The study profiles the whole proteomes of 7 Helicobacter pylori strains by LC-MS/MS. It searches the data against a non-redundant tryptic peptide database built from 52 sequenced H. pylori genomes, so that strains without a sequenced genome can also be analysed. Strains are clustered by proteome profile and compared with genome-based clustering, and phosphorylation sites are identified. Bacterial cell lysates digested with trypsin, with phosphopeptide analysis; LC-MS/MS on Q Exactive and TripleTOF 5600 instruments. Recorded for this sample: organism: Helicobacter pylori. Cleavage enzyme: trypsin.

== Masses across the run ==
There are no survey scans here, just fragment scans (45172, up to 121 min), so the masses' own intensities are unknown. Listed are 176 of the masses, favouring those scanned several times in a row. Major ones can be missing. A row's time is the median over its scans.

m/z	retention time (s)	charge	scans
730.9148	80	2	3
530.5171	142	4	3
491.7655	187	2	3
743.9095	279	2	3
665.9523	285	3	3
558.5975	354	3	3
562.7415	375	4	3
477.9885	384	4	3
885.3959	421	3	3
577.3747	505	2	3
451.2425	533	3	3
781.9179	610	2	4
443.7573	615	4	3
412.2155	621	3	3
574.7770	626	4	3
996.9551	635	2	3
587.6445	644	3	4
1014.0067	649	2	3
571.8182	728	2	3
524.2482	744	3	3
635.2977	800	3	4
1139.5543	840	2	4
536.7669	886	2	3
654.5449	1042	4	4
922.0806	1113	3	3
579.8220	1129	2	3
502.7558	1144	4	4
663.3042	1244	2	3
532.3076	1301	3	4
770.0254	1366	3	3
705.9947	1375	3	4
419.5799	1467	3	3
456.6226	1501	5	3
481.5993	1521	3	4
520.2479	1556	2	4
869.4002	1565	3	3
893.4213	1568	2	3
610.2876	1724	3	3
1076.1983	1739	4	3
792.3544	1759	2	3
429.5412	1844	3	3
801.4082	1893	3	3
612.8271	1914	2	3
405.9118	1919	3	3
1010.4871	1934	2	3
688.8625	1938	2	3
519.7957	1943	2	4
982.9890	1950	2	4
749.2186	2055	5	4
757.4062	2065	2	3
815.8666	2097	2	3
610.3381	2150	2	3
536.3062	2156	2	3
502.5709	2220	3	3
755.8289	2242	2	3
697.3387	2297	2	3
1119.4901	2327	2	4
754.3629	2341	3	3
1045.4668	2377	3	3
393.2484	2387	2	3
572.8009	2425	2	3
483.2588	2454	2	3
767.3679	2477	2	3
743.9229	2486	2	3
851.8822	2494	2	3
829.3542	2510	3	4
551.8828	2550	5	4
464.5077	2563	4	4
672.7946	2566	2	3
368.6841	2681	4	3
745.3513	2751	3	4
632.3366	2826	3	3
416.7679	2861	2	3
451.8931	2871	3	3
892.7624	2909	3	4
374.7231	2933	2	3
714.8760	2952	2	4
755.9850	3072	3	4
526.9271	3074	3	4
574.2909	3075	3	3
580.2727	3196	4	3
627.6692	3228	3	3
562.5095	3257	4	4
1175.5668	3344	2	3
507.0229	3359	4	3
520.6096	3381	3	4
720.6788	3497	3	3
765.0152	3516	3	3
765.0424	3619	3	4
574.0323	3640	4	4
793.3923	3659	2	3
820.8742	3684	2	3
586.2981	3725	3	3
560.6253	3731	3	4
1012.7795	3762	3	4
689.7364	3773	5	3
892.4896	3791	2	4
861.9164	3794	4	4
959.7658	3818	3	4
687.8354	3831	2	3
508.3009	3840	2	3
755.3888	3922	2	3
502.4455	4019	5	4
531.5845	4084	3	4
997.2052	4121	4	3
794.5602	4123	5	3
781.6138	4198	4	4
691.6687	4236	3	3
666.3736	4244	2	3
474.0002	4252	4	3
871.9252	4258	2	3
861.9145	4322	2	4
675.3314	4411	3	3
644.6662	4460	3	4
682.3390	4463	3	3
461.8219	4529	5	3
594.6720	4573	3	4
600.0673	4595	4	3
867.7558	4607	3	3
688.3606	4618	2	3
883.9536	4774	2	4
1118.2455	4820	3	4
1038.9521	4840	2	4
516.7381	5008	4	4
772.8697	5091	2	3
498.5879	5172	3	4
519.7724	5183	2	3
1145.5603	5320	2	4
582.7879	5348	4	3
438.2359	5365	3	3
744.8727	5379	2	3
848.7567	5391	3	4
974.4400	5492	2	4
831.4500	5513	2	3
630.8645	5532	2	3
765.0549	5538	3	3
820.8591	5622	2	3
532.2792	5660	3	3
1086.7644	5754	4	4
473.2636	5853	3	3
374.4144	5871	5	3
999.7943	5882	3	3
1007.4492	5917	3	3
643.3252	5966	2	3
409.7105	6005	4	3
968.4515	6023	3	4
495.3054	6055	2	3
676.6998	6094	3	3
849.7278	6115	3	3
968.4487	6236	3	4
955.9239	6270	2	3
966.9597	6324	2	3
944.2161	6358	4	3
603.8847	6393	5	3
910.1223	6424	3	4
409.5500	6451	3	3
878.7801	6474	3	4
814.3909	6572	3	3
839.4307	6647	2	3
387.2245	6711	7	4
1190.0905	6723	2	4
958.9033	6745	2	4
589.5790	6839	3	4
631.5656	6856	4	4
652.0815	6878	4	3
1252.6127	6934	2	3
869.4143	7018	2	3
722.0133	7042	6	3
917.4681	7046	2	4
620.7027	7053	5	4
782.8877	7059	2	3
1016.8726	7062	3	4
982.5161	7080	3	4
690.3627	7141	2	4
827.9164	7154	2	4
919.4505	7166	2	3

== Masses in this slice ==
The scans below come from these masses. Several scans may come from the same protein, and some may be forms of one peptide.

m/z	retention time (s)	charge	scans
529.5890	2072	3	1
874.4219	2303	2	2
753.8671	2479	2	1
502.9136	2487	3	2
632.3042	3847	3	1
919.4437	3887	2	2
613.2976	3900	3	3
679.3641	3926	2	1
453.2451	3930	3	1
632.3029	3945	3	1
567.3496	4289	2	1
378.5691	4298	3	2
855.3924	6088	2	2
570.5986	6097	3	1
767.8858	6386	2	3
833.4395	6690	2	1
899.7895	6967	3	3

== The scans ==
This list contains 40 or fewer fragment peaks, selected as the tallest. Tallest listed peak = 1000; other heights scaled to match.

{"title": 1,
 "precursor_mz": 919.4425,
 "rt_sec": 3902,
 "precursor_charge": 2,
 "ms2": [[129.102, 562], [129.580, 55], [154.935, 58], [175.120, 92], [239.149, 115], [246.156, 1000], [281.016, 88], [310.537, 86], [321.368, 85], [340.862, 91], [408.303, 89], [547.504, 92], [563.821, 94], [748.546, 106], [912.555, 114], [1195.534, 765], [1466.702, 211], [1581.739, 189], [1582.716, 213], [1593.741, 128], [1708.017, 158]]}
Sequences that fit: {"KQDGTLGEEVC(+57.02)FIDAR": "strong"}
From: Single-stranded DNA-binding protein (ssb, O25841)
Peak labels: y1 at 175.120, b2-18 at 239.149, y2 at 246.156, y10 at 1195.534, y13 at 1466.702, y14 at 1581.739

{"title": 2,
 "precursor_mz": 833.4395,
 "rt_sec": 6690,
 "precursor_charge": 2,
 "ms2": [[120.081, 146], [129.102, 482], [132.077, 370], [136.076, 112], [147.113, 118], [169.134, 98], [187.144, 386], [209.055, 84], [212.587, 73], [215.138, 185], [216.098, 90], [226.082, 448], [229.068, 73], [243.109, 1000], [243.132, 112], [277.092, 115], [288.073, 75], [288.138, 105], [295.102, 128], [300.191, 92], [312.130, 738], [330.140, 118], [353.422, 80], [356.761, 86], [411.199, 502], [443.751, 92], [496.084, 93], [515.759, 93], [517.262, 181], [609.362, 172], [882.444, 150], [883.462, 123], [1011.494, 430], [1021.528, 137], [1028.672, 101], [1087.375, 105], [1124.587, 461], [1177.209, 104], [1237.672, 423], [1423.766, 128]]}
Sequences that fit: {"NQSVLIESADFTTLK": "very strong"}
From: Sua5 YciO YrdC YwlC family protein (AM496_06360, A0ABD4B4H3)
Peak labels: immonium F at 120.081, y1-18 at 129.102, y1 at 147.113, internal TL-28 at 187.144, internal TL at 215.138, internal QS at 216.098, b2-17 at 226.082, b2 at 243.109, internal IE at 243.132, internal SVL at 300.191, b3-18 at 312.130, b3 at 330.140, b4-18 at 411.199, y5 at 609.362, y8 at 882.444, y9 at 1011.494, y10 at 1124.587, y11 at 1237.672, y13 at 1423.766

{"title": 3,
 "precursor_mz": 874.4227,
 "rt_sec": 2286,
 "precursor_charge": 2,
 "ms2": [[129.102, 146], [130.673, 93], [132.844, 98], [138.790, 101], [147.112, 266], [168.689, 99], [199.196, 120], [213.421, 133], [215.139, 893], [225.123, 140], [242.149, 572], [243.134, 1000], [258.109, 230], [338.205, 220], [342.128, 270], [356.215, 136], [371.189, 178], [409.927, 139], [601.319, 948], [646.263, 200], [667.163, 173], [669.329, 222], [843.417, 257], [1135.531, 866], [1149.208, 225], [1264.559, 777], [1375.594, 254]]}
Sequences that fit: {"ELIQEYEQNPDEIK": "very strong"}
From: a variant or close relative of Uncharacterized protein (HG562_03295, A0AAE7P6L3)
Peak labels: y1-18 at 129.102, y1 at 147.112, a2 at 215.139, b2-18 at 225.123, internal IQ at 242.149, b2 at 243.134, internal QE at 258.109, b3-18 at 338.205, internal PDE at 342.128, b3 at 356.215, internal IQE at 371.189, y5 at 601.319, y7 at 843.417, y9 at 1135.531, y10 at 1264.559, y11-17 at 1375.594

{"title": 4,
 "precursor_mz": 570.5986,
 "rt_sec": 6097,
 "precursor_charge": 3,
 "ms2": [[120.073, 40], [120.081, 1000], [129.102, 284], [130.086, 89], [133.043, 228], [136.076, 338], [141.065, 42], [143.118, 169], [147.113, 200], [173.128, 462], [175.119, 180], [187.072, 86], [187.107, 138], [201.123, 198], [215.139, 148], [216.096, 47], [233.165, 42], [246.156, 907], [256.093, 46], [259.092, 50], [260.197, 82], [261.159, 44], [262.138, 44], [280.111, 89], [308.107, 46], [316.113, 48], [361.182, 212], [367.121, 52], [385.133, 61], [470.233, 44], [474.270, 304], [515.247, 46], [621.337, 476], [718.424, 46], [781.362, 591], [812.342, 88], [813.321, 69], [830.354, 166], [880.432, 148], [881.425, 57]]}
Sequences that fit: {"QDGTLGEEVC(+57.02)FIDAR": "very strong"}
From: Single-stranded DNA-binding protein (ssb, O25841)
Peak labels: immonium F at 120.081, immonium C(cam) at 133.043, y1 at 175.119, internal GE at 187.072, internal TL at 215.139, a2 at 216.096, internal FI-28 at 233.165, y2 at 246.156, internal EE at 259.092, internal FI at 261.159, internal C(+57.02)F-28 at 280.111, internal C(+57.02)F at 308.107, internal GEE at 316.113, y3 at 361.182, b4-17 at 385.133, y4 at 474.270, b5 at 515.247, y5 at 621.337, y6 at 781.362, b8-18 at 812.342, b8-17 at 813.321, b8 at 830.354, y7 at 880.432

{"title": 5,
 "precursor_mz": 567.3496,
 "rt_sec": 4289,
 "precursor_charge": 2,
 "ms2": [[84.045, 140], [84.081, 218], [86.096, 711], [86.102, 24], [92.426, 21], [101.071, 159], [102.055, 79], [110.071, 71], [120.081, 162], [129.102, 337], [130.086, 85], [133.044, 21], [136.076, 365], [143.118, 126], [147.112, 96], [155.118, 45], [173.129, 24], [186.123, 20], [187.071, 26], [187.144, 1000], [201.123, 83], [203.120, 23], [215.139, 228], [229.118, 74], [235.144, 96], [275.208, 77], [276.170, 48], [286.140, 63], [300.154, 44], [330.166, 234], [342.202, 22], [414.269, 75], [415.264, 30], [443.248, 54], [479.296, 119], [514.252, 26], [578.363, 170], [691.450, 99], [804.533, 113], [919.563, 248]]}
Sequences that fit: {"TLDLIVGFKK": "very strong"}
From: Uncharacterized protein (HG562_03295, A0AAE7P6L3)
Peak labels: immonium K-17 at 84.081, immonium L/I at 86.096, immonium F at 120.081, y1-18 at 129.102, y1-17 at 130.086, y1 at 147.112, a2 at 187.144, internal LD-28 at 201.123, b2 at 215.139, internal LD at 229.118, y2 at 275.208, internal FK at 276.170, b3 at 330.166, internal LDL at 342.202, b4 at 443.248, y4 at 479.296, y5 at 578.363, y6 at 691.450, y7 at 804.533, y8 at 919.563

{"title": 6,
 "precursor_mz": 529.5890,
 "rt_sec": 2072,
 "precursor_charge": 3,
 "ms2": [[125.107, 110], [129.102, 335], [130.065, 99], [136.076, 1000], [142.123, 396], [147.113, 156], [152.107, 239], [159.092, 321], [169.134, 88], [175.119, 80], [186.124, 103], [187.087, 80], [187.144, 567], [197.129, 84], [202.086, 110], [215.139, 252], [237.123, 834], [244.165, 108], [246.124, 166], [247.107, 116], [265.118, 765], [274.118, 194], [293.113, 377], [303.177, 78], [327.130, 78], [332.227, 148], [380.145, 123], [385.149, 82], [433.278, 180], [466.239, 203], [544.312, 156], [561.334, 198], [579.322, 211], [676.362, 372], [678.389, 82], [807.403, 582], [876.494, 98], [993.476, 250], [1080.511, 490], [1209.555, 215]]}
Sequences that fit: {"LTYESWMDQTGKK": "very strong"}
From: Single-stranded DNA-binding protein (ssb, O25841)
Peak labels: y1-18 at 129.102, immonium Y at 136.076, y1 at 147.113, immonium W at 159.092, internal GK at 186.124, a2 at 187.144, b2-18 at 197.129, b2 at 215.139, internal TY-28 at 237.123, internal SW-28 at 246.124, internal TY-18 at 247.107, internal TY at 265.118, internal SW at 274.118, internal YE at 293.113, y3 at 332.227, internal YES at 380.145, y4 at 433.278, y5-17 at 544.312, y5 at 561.334, y6 at 676.362, y7 at 807.403, y8 at 993.476, y9 at 1080.511, y10 at 1209.555

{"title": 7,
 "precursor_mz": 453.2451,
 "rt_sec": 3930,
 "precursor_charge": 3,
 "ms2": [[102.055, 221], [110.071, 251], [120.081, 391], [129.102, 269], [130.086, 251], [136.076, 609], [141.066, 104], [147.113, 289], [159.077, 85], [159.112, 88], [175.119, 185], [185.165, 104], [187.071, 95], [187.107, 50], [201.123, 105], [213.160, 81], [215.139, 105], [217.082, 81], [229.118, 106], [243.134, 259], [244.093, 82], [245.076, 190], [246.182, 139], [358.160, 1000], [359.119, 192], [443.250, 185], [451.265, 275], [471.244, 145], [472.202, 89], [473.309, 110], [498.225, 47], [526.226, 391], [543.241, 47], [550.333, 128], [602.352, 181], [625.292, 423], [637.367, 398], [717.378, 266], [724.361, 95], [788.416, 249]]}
Sequences that fit: {"LEDLVADENLVK": "very strong"}
From: ATP-dependent protease ATPase subunit HslU (hslU, O25254)
Peak labels: immonium E at 102.055, y1-18 at 129.102, y1-17 at 130.086, y1 at 147.113, a2 at 215.139, b2 at 243.134, y2 at 246.182, b3 at 358.160, internal DEN at 359.119, a4 at 443.250, b4 at 471.244, internal DENL at 472.202, y4 at 473.309, y5 at 602.352, y6 at 717.378, y7 at 788.416

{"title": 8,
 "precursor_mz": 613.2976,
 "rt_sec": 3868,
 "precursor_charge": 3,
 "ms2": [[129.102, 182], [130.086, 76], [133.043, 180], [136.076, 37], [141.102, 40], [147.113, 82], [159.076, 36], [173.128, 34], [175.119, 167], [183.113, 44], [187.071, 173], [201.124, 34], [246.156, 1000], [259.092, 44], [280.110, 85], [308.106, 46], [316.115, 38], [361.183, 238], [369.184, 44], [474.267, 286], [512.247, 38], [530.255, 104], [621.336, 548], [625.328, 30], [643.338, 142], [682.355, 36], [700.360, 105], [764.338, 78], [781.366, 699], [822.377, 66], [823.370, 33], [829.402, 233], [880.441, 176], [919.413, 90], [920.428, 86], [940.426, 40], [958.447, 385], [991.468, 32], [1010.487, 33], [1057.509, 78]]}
Against scan 4, this peptide measures about 128.10 Da heavier. Shared peaks include scan 4's y1, y2, y3, y4, y5, y6 and y7. Shifted by that mass: scan 4's b5 to 643.338 (b6 here), b8 to 958.447 (b9 here).
Sequences that fit: {"KQDGTLGEEVC(+57.02)FIDAR": "very strong"}
From: Single-stranded DNA-binding protein (ssb, O25841)
Peak labels: immonium C(cam) at 133.043, internal GT at 159.076, y1 at 175.119, internal GE at 187.071, y2 at 246.156, internal EE at 259.092, internal C(+57.02)F-28 at 280.110, internal C(+57.02)F at 308.106, internal GEE at 316.115, y3 at 361.183, y4 at 474.267, b5-18 at 512.247, b5 at 530.255, y5 at 621.336, b6-18 at 625.328, b6 at 643.338, b7-18 at 682.355, b7 at 700.360, y6-17 at 764.338, y6 at 781.366, b15-18^2+ at 823.370, b8 at 829.402, y7 at 880.441, b9-18 at 940.426, b9 at 958.447, y8-18 at 991.468, b10 at 1057.509

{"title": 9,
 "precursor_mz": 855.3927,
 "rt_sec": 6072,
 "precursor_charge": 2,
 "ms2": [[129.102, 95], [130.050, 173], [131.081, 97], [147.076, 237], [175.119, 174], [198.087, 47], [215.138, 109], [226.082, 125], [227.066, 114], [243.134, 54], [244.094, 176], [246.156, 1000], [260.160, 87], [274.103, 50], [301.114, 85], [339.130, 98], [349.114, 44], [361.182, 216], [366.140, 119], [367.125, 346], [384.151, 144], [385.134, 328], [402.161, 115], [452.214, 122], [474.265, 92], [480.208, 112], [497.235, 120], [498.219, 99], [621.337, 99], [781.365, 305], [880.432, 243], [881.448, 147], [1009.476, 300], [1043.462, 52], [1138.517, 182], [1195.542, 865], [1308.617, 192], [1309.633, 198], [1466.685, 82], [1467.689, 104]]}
The same neutral mass as scan 4, at another charge and at about the same time. The peaks in common include scan 4's y1, y2, y3, y4, y5, y6 and y7.
Sequences that fit: {"QDGTLGEEVC(+57.02)FIDAR": "very strong"}
From: Single-stranded DNA-binding protein (ssb, O25841)
Peak labels: y1 at 175.119, internal TL at 215.138, b2-18 at 226.082, b2-17 at 227.066, b2 at 244.094, y2 at 246.156, internal DGT at 274.103, b3 at 301.114, y3 at 361.182, b4-18 at 384.151, b4-17 at 385.134, b4 at 402.161, y4 at 474.265, b5-18 at 497.235, b5-17 at 498.219, y5 at 621.337, y6 at 781.365, y7 at 880.432, y8 at 1009.476, y9 at 1138.517, y10 at 1195.542, y11 at 1308.617, y13 at 1466.685, y13 iso1 at 1467.689

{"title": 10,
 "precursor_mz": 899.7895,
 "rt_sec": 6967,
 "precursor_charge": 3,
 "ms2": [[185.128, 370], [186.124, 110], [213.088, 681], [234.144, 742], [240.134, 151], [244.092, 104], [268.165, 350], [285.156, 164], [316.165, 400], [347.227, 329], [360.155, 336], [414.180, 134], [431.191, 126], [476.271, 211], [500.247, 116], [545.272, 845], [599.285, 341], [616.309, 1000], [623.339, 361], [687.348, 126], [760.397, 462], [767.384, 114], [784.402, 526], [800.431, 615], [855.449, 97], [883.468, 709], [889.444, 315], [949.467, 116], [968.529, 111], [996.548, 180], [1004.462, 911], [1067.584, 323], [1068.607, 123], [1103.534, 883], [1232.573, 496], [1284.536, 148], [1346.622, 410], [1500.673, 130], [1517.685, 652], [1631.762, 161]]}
Sequences that fit: not identified

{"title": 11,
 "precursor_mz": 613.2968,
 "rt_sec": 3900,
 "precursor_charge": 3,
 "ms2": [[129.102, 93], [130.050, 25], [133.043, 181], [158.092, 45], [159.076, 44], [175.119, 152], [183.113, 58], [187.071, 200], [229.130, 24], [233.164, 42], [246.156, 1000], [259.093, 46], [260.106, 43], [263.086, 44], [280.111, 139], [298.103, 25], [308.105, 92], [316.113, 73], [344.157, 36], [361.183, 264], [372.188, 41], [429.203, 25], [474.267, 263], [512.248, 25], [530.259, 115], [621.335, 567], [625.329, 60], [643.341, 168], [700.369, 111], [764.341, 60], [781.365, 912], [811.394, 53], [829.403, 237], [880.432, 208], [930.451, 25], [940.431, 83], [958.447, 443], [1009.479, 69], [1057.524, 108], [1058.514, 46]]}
Same precursor as scan 8. Recurring here: scan 8's b10, y1, y2, y3, y4, y5, y6 and y7.
Sequences that fit: {"KQDGTLGEEVC(+57.02)FIDAR": "very strong"}
From: Single-stranded DNA-binding protein (ssb, O25841)
Peak labels: immonium C(cam) at 133.043, y1-17 at 158.092, internal GT at 159.076, y1 at 175.119, internal GE at 187.071, y2-17 at 229.130, y2 at 246.156, internal EE at 259.093, internal VC(+57.02) at 260.106, internal C(+57.02)F-28 at 280.111, internal GEE-18 at 298.103, internal C(+57.02)F at 308.105, internal GEE at 316.113, y3-17 at 344.157, y3 at 361.183, b3 at 372.188, y4 at 474.267, b5-18 at 512.248, b5 at 530.259, y5 at 621.335, b6-18 at 625.329, b6 at 643.341, b7 at 700.369, y6-17 at 764.341, y6 at 781.365, b8-18 at 811.394, b8 at 829.403, y7 at 880.432, a9 at 930.451, b9-18 at 940.431, b9 at 958.447, y8 at 1009.479, b10 at 1057.524

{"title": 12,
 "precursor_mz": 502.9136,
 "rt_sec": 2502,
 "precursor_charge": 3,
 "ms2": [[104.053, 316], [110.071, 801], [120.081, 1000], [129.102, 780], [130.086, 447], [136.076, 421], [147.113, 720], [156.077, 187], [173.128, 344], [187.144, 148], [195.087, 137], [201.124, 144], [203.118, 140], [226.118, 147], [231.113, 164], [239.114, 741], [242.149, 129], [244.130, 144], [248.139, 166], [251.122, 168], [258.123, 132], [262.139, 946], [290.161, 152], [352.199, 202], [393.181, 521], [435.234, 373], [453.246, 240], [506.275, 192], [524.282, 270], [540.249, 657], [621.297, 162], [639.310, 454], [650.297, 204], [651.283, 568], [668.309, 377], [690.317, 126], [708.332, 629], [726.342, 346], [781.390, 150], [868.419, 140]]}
Sequences that fit: {"HTITADSLQFMDK": "very strong"}
From: Single-stranded DNA-binding protein (ssb, O25841)
Peak labels: immonium M at 104.053, immonium H at 110.071, immonium F at 120.081, y1-18 at 129.102, y1-17 at 130.086, y1 at 147.113, internal SL-28 at 173.128, internal SL at 201.124, b2 at 239.114, internal LQ at 242.149, y2-18 at 244.130, y2 at 262.139, b3 at 352.199, y3 at 393.181, b4-18 at 435.234, b4 at 453.246, b5-18 at 506.275, b5 at 524.282, y4 at 540.249, b6-18 at 621.297, b6 at 639.310, y5-18 at 650.297, y5-17 at 651.283, y5 at 668.309, b7-18 at 708.332, b7 at 726.342, y6 at 781.390, y7 at 868.419

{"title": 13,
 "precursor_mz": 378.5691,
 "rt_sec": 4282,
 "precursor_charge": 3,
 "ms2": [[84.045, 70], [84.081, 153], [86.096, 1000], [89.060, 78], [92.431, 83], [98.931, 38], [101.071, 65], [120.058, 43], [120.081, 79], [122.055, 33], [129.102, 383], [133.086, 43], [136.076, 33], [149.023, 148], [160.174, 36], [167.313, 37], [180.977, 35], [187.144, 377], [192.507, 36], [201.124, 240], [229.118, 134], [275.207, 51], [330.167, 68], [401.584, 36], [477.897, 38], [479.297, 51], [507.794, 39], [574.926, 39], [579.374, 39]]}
Same neutral mass as scan 5, at another charge and at about the same time. Recurring here: that scan's b3, y2 and y4.
Sequences that fit: {"TLDLIVGFKK": "strong"}
From: Uncharacterized protein (HG562_03295, A0AAE7P6L3)
Peak labels: immonium K-17 at 84.081, immonium L/I at 86.096, immonium F at 120.081, y1-18 at 129.102, a2 at 187.144, internal LD-28 at 201.124, internal LD at 229.118, y2 at 275.207, b3 at 330.167, y4 at 479.297

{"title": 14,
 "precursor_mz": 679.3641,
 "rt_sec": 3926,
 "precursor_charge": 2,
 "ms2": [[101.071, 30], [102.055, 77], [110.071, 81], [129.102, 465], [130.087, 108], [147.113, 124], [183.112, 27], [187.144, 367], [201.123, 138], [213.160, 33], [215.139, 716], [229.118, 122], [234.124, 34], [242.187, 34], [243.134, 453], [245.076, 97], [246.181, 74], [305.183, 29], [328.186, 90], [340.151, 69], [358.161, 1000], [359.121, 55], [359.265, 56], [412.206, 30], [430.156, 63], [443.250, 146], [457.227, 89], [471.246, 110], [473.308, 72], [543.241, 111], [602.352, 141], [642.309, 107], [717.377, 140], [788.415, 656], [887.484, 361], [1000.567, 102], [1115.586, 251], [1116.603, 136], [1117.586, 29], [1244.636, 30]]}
The same neutral mass as scan 7, at another charge and at about the same time. Shared peaks include that scan's b3, b4, y1, y2, y4, y5, y6 and y7.
Sequences that fit: {"LEDLVADENLVK": "very strong"}
From: ATP-dependent protease ATPase subunit HslU (hslU, O25254)
Peak labels: immonium E at 102.055, y1-18 at 129.102, y1-17 at 130.087, y1 at 147.113, internal DL-28 at 201.123, internal LV at 213.160, a2 at 215.139, internal DL at 229.118, b2 at 243.134, internal ED at 245.076, y2 at 246.181, internal DLV at 328.186, b3-18 at 340.151, b3 at 358.161, internal DEN at 359.121, y3 at 359.265, internal ADEN at 430.156, a4 at 443.250, internal EDLV at 457.227, b4 at 471.246, y4 at 473.308, y5 at 602.352, y6 at 717.377, y7 at 788.415, y8 at 887.484, y9 at 1000.567, y10 at 1115.586, y11 at 1244.636

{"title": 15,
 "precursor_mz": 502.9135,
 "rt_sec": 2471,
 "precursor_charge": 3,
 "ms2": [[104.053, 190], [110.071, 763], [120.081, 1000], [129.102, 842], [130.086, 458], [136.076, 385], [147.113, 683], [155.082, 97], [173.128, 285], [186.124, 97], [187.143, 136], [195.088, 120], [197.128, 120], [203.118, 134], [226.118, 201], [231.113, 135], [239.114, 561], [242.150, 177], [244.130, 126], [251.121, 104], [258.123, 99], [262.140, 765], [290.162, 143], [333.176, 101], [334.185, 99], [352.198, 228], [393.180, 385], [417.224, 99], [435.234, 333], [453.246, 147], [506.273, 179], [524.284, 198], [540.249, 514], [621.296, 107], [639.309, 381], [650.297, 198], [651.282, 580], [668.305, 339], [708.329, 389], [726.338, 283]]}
Same precursor as scan 12. Shared peaks include scan 12's b5, b6, b7, y1, y2, y3, y4 and y5.
Sequences that fit: {"HTITADSLQFMDK": "very strong"}
From: Single-stranded DNA-binding protein (ssb, O25841)
Peak labels: immonium M at 104.053, immonium H at 110.071, immonium F at 120.081, y1-18 at 129.102, y1-17 at 130.086, y1 at 147.113, b2 at 239.114, internal LQ at 242.150, y2-18 at 244.130, y2 at 262.140, b3-18 at 334.185, b3 at 352.198, y3 at 393.180, b4-18 at 435.234, b4 at 453.246, b5-18 at 506.273, b5 at 524.284, y4 at 540.249, b6-18 at 621.296, b6 at 639.309, y5-18 at 650.297, y5-17 at 651.282, y5 at 668.305, b7-18 at 708.329, b7 at 726.338

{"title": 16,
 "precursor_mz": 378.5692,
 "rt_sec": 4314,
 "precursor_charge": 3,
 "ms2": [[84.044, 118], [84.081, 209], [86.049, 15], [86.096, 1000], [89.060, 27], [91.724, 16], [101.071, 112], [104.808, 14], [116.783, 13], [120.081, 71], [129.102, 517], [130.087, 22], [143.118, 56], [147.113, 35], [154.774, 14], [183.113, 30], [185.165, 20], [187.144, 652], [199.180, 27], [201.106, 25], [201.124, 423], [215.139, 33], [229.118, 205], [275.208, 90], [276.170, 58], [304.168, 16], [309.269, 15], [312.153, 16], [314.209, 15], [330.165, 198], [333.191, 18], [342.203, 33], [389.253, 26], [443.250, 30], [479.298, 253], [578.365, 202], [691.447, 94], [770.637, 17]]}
Same precursor as scan 13. Shared peaks include scan 13's b3, y2 and y4.
Sequences that fit: {"TLDLIVGFKK": "very strong"}
From: Uncharacterized protein (HG562_03295, A0AAE7P6L3)
Peak labels: immonium K-17 at 84.081, immonium L/I at 86.096, immonium F at 120.081, y1-18 at 129.102, y1-17 at 130.087, y1 at 147.113, a2 at 187.144, internal LD-28 at 201.124, b2 at 215.139, internal LD at 229.118, y2 at 275.208, internal FK at 276.170, internal VGF at 304.168, b3-18 at 312.153, b3 at 330.165, internal GFK at 333.191, internal LDL at 342.203, b4 at 443.250, y4 at 479.298, y5 at 578.365, y6 at 691.447

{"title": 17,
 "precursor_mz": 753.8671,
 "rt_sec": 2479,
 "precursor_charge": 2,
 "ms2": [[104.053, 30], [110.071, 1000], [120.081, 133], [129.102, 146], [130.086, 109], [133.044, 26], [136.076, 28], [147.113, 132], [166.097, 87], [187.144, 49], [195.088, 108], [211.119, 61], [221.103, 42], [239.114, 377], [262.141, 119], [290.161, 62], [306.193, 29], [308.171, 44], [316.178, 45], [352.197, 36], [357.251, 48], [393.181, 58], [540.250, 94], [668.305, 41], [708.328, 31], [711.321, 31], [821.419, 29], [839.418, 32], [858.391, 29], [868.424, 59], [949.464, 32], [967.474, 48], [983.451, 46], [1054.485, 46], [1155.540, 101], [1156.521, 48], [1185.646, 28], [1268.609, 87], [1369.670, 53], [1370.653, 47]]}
The same neutral mass as scan 12, at another charge and at about the same time. The peaks in common include scan 12's b2, b3, y1, y2, y3, y4, y5 and y7.
Sequences that fit: {"HTITADSLQFMDK": "very strong"}
From: Single-stranded DNA-binding protein (ssb, O25841)
Peak labels: immonium M at 104.053, immonium H at 110.071, immonium F at 120.081, y1-18 at 129.102, y1-17 at 130.086, y1 at 147.113, a2 at 211.119, b2-18 at 221.103, b2 at 239.114, y2 at 262.141, b3 at 352.197, y3 at 393.181, y4 at 540.250, y5 at 668.305, b7-18 at 708.328, b8-18 at 821.419, b8 at 839.418, y7 at 868.424, b9-18 at 949.464, b9 at 967.474, y8 at 983.451, y9 at 1054.485, y10 at 1155.540, y11 at 1268.609, y12 at 1369.670

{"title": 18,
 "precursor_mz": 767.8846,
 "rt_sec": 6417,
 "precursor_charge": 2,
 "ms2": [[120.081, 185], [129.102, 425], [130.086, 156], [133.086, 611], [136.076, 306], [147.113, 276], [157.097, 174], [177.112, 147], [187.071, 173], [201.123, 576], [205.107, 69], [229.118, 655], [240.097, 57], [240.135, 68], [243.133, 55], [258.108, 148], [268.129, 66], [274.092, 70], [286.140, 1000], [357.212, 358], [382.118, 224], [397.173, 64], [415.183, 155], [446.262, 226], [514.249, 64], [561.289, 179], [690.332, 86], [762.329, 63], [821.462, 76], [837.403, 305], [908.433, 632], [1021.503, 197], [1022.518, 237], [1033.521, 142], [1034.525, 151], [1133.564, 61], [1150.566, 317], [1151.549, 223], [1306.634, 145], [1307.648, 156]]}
Sequences that fit: {"VEGVEIAFEDDAIK": "very strong"}
From: ATP-dependent protease ATPase subunit HslU (hslU, O25254)
Peak labels: immonium F at 120.081, y1-18 at 129.102, y1-17 at 130.086, y1 at 147.113, internal GV at 157.097, internal EG at 187.071, a2 at 201.123, b2 at 229.118, internal EI at 243.133, b3-18 at 268.129, b3 at 286.140, internal EGVE at 415.183, y4 at 446.262, b5 at 514.249, y5 at 561.289, y6 at 690.332, y7 at 837.403, y8 at 908.433, y10 at 1150.566

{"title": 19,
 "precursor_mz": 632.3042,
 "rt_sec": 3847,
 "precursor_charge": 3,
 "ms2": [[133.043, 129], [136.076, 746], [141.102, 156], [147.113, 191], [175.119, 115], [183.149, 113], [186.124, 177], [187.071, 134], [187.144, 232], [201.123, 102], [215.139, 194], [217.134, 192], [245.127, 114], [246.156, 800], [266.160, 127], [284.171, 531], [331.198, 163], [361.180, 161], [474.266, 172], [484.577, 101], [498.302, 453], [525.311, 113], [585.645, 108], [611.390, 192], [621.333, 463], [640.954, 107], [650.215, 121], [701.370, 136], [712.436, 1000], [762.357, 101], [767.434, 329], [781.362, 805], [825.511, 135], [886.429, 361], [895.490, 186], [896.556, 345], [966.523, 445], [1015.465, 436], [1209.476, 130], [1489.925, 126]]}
Sequences that fit: {"K(+57.02)QDGTLGEEVC(+57.02)FIDAR": "weak", "(+57.02)-KQDGTLGEEVC(+57.02)FIDAR": "very weak"}
From: Single-stranded DNA-binding protein (ssb, O25841), if the peptide is right
Peak labels for the first candidate: immonium C(cam) at 133.043, y1 at 175.119, y2 at 246.156, y3 at 361.180, y4 at 474.266, y5 at 621.333, y6 at 781.362, b8 at 886.429, b9 at 1015.465

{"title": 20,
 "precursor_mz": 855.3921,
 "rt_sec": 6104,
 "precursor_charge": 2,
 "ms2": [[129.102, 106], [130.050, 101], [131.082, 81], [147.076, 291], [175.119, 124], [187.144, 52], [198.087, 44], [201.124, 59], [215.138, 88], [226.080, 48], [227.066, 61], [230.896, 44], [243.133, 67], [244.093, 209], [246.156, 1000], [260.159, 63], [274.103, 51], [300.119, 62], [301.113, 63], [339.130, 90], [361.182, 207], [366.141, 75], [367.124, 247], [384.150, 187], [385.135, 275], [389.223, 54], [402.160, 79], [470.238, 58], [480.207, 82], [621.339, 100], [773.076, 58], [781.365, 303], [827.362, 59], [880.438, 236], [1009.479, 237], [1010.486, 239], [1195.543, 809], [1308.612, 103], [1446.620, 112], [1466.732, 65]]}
The same precursor as scan 9. Recurring here: scan 9's y2, y3, y5, y6, y7, y8, y10 and y11.
Sequences that fit: {"QDGTLGEEVC(+57.02)FIDAR": "very strong"}
From: Single-stranded DNA-binding protein (ssb, O25841)
Peak labels: y1 at 175.119, internal TL-28 at 187.144, internal TL at 215.138, b2-18 at 226.080, b2-17 at 227.066, b2 at 244.093, y2 at 246.156, internal DGT at 274.103, b3 at 301.113, y3 at 361.182, b4-18 at 384.150, b4-17 at 385.135, b4 at 402.160, y5 at 621.339, y6 at 781.365, y7 at 880.438, y8 at 1009.479, y8 iso1 at 1010.486, y10 at 1195.543, y11 at 1308.612, b13-18 at 1446.620

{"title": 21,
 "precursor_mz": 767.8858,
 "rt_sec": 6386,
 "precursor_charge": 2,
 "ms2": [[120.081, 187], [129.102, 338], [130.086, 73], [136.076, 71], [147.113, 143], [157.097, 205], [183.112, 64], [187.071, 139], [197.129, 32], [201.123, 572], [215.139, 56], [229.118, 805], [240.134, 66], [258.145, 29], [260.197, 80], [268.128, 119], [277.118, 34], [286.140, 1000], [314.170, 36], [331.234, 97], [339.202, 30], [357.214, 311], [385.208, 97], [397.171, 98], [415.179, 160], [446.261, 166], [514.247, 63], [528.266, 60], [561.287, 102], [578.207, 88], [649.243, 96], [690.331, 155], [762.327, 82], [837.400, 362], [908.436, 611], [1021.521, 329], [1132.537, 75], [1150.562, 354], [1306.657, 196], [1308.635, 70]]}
Same precursor as scan 18. Shared peaks include scan 18's b5, y1, y4, y5, y6, y7, y8 and y10.
Sequences that fit: {"VEGVEIAFEDDAIK": "very strong"}
From: ATP-dependent protease ATPase subunit HslU (hslU, O25254)
Peak labels: immonium F at 120.081, y1-18 at 129.102, y1-17 at 130.086, y1 at 147.113, internal GV at 157.097, internal EG at 187.071, a2 at 201.123, b2 at 229.118, a3 at 258.145, y2 at 260.197, b3-18 at 268.128, internal FE at 277.118, b3 at 286.140, internal EIA at 314.170, y3 at 331.234, a4 at 357.214, b4 at 385.208, internal EGVE at 415.179, y4 at 446.261, b5 at 514.247, y5 at 561.287, y6 at 690.331, y7 at 837.400, y8 at 908.436, y9 at 1021.521, y10 at 1150.562, y12 at 1306.657

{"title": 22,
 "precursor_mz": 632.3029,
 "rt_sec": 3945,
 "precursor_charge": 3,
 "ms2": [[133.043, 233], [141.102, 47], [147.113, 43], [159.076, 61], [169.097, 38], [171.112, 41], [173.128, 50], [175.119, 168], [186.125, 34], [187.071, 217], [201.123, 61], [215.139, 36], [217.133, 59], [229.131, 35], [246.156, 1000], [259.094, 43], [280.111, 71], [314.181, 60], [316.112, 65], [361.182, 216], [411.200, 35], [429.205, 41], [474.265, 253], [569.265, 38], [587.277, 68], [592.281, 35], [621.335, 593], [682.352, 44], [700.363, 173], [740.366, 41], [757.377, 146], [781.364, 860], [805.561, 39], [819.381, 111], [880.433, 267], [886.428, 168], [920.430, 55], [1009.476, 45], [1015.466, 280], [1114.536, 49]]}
Compared with scan 8, this peptide measures about 57.02 Da heavier. Shared peaks include that scan's y1, y2, y3, y4, y5, y6 and y7. Moved by the same mass: that scan's b5 to 587.277, b6 to 700.363, b7 to 757.377, b8 to 886.428, b9 to 1015.466.
Sequences that fit: {"(+57.02)-KQDGTLGEEVC(+57.02)FIDAR": "moderate", "K(+57.02)QDGTLGEEVC(+57.02)FIDAR": "very weak"}
From: Single-stranded DNA-binding protein (ssb, O25841)
Peak labels for the first candidate: immonium C(cam) at 133.043, internal GT at 159.076, internal LG at 171.112, y1 at 175.119, b1 at 186.125, internal GE at 187.071, internal TL at 215.139, y2-17 at 229.131, y2 at 246.156, internal EE at 259.094, b2 at 314.181, internal GEE at 316.112, y3 at 361.182, b3-18 at 411.200, b3 at 429.205, y4 at 474.265, b5-18 at 569.265, b5 at 587.277, y5 at 621.335, b6-18 at 682.352, b6 at 700.363, b7 at 757.377, y6 at 781.364, y7 at 880.433, b8 at 886.428, y8 at 1009.476, b9 at 1015.466, b10 at 1114.536

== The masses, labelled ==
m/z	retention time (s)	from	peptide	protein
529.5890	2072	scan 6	LTYESWMDQTGKK	ssb
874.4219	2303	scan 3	ELIQEYEQNPDEIK	a variant or close relative of Uncharacterized protein (A0AAE7P6L3)
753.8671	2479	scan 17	HTITADSLQFMDK	ssb
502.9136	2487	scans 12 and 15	HTITADSLQFMDK	ssb
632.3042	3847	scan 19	K(+57.02)QDGTLGEEVC(+57.02)FIDAR (only a guess)	ssb, if the peptide is right
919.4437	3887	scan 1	KQDGTLGEEVC(+57.02)FIDAR	ssb
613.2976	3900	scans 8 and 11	KQDGTLGEEVC(+57.02)FIDAR	ssb
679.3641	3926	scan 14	LEDLVADENLVK	hslU
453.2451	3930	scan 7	LEDLVADENLVK	hslU
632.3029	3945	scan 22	(+57.02)-KQDGTLGEEVC(+57.02)FIDAR (site uncertain)	ssb
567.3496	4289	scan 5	TLDLIVGFKK	Uncharacterized protein (A0AAE7P6L3)
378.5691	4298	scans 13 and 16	TLDLIVGFKK	Uncharacterized protein (A0AAE7P6L3)
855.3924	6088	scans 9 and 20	QDGTLGEEVC(+57.02)FIDAR	ssb
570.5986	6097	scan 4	QDGTLGEEVC(+57.02)FIDAR	ssb
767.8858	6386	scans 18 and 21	VEGVEIAFEDDAIK	hslU
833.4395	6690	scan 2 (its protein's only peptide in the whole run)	NQSVLIESADFTTLK	Sua5 YciO YrdC YwlC family protein (A0ABD4B4H3) (rests on one peptide)
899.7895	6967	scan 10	unlabelled	-

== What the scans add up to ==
- Scans 1, 4, 6, 8, 9, 11, 12, 15, 17, 20 and 22: 4 peptides of Single-stranded DNA-binding protein (ssb, O25841). These scans cover residues 39-54, 79-91 and 95-107 of its 179 residues. Scan 19 may belong here too.
- Scans 3, 5, 13 and 16: 2 peptides of Uncharacterized protein (HG562_03295, A0AAE7P6L3) or of its close relatives.
- Scans 7, 14, 18 and 21: 2 peptides of ATP-dependent protease ATPase subunit HslU (hslU, O25254). These scans cover residues 361-374 and 429-440 of its 443 residues.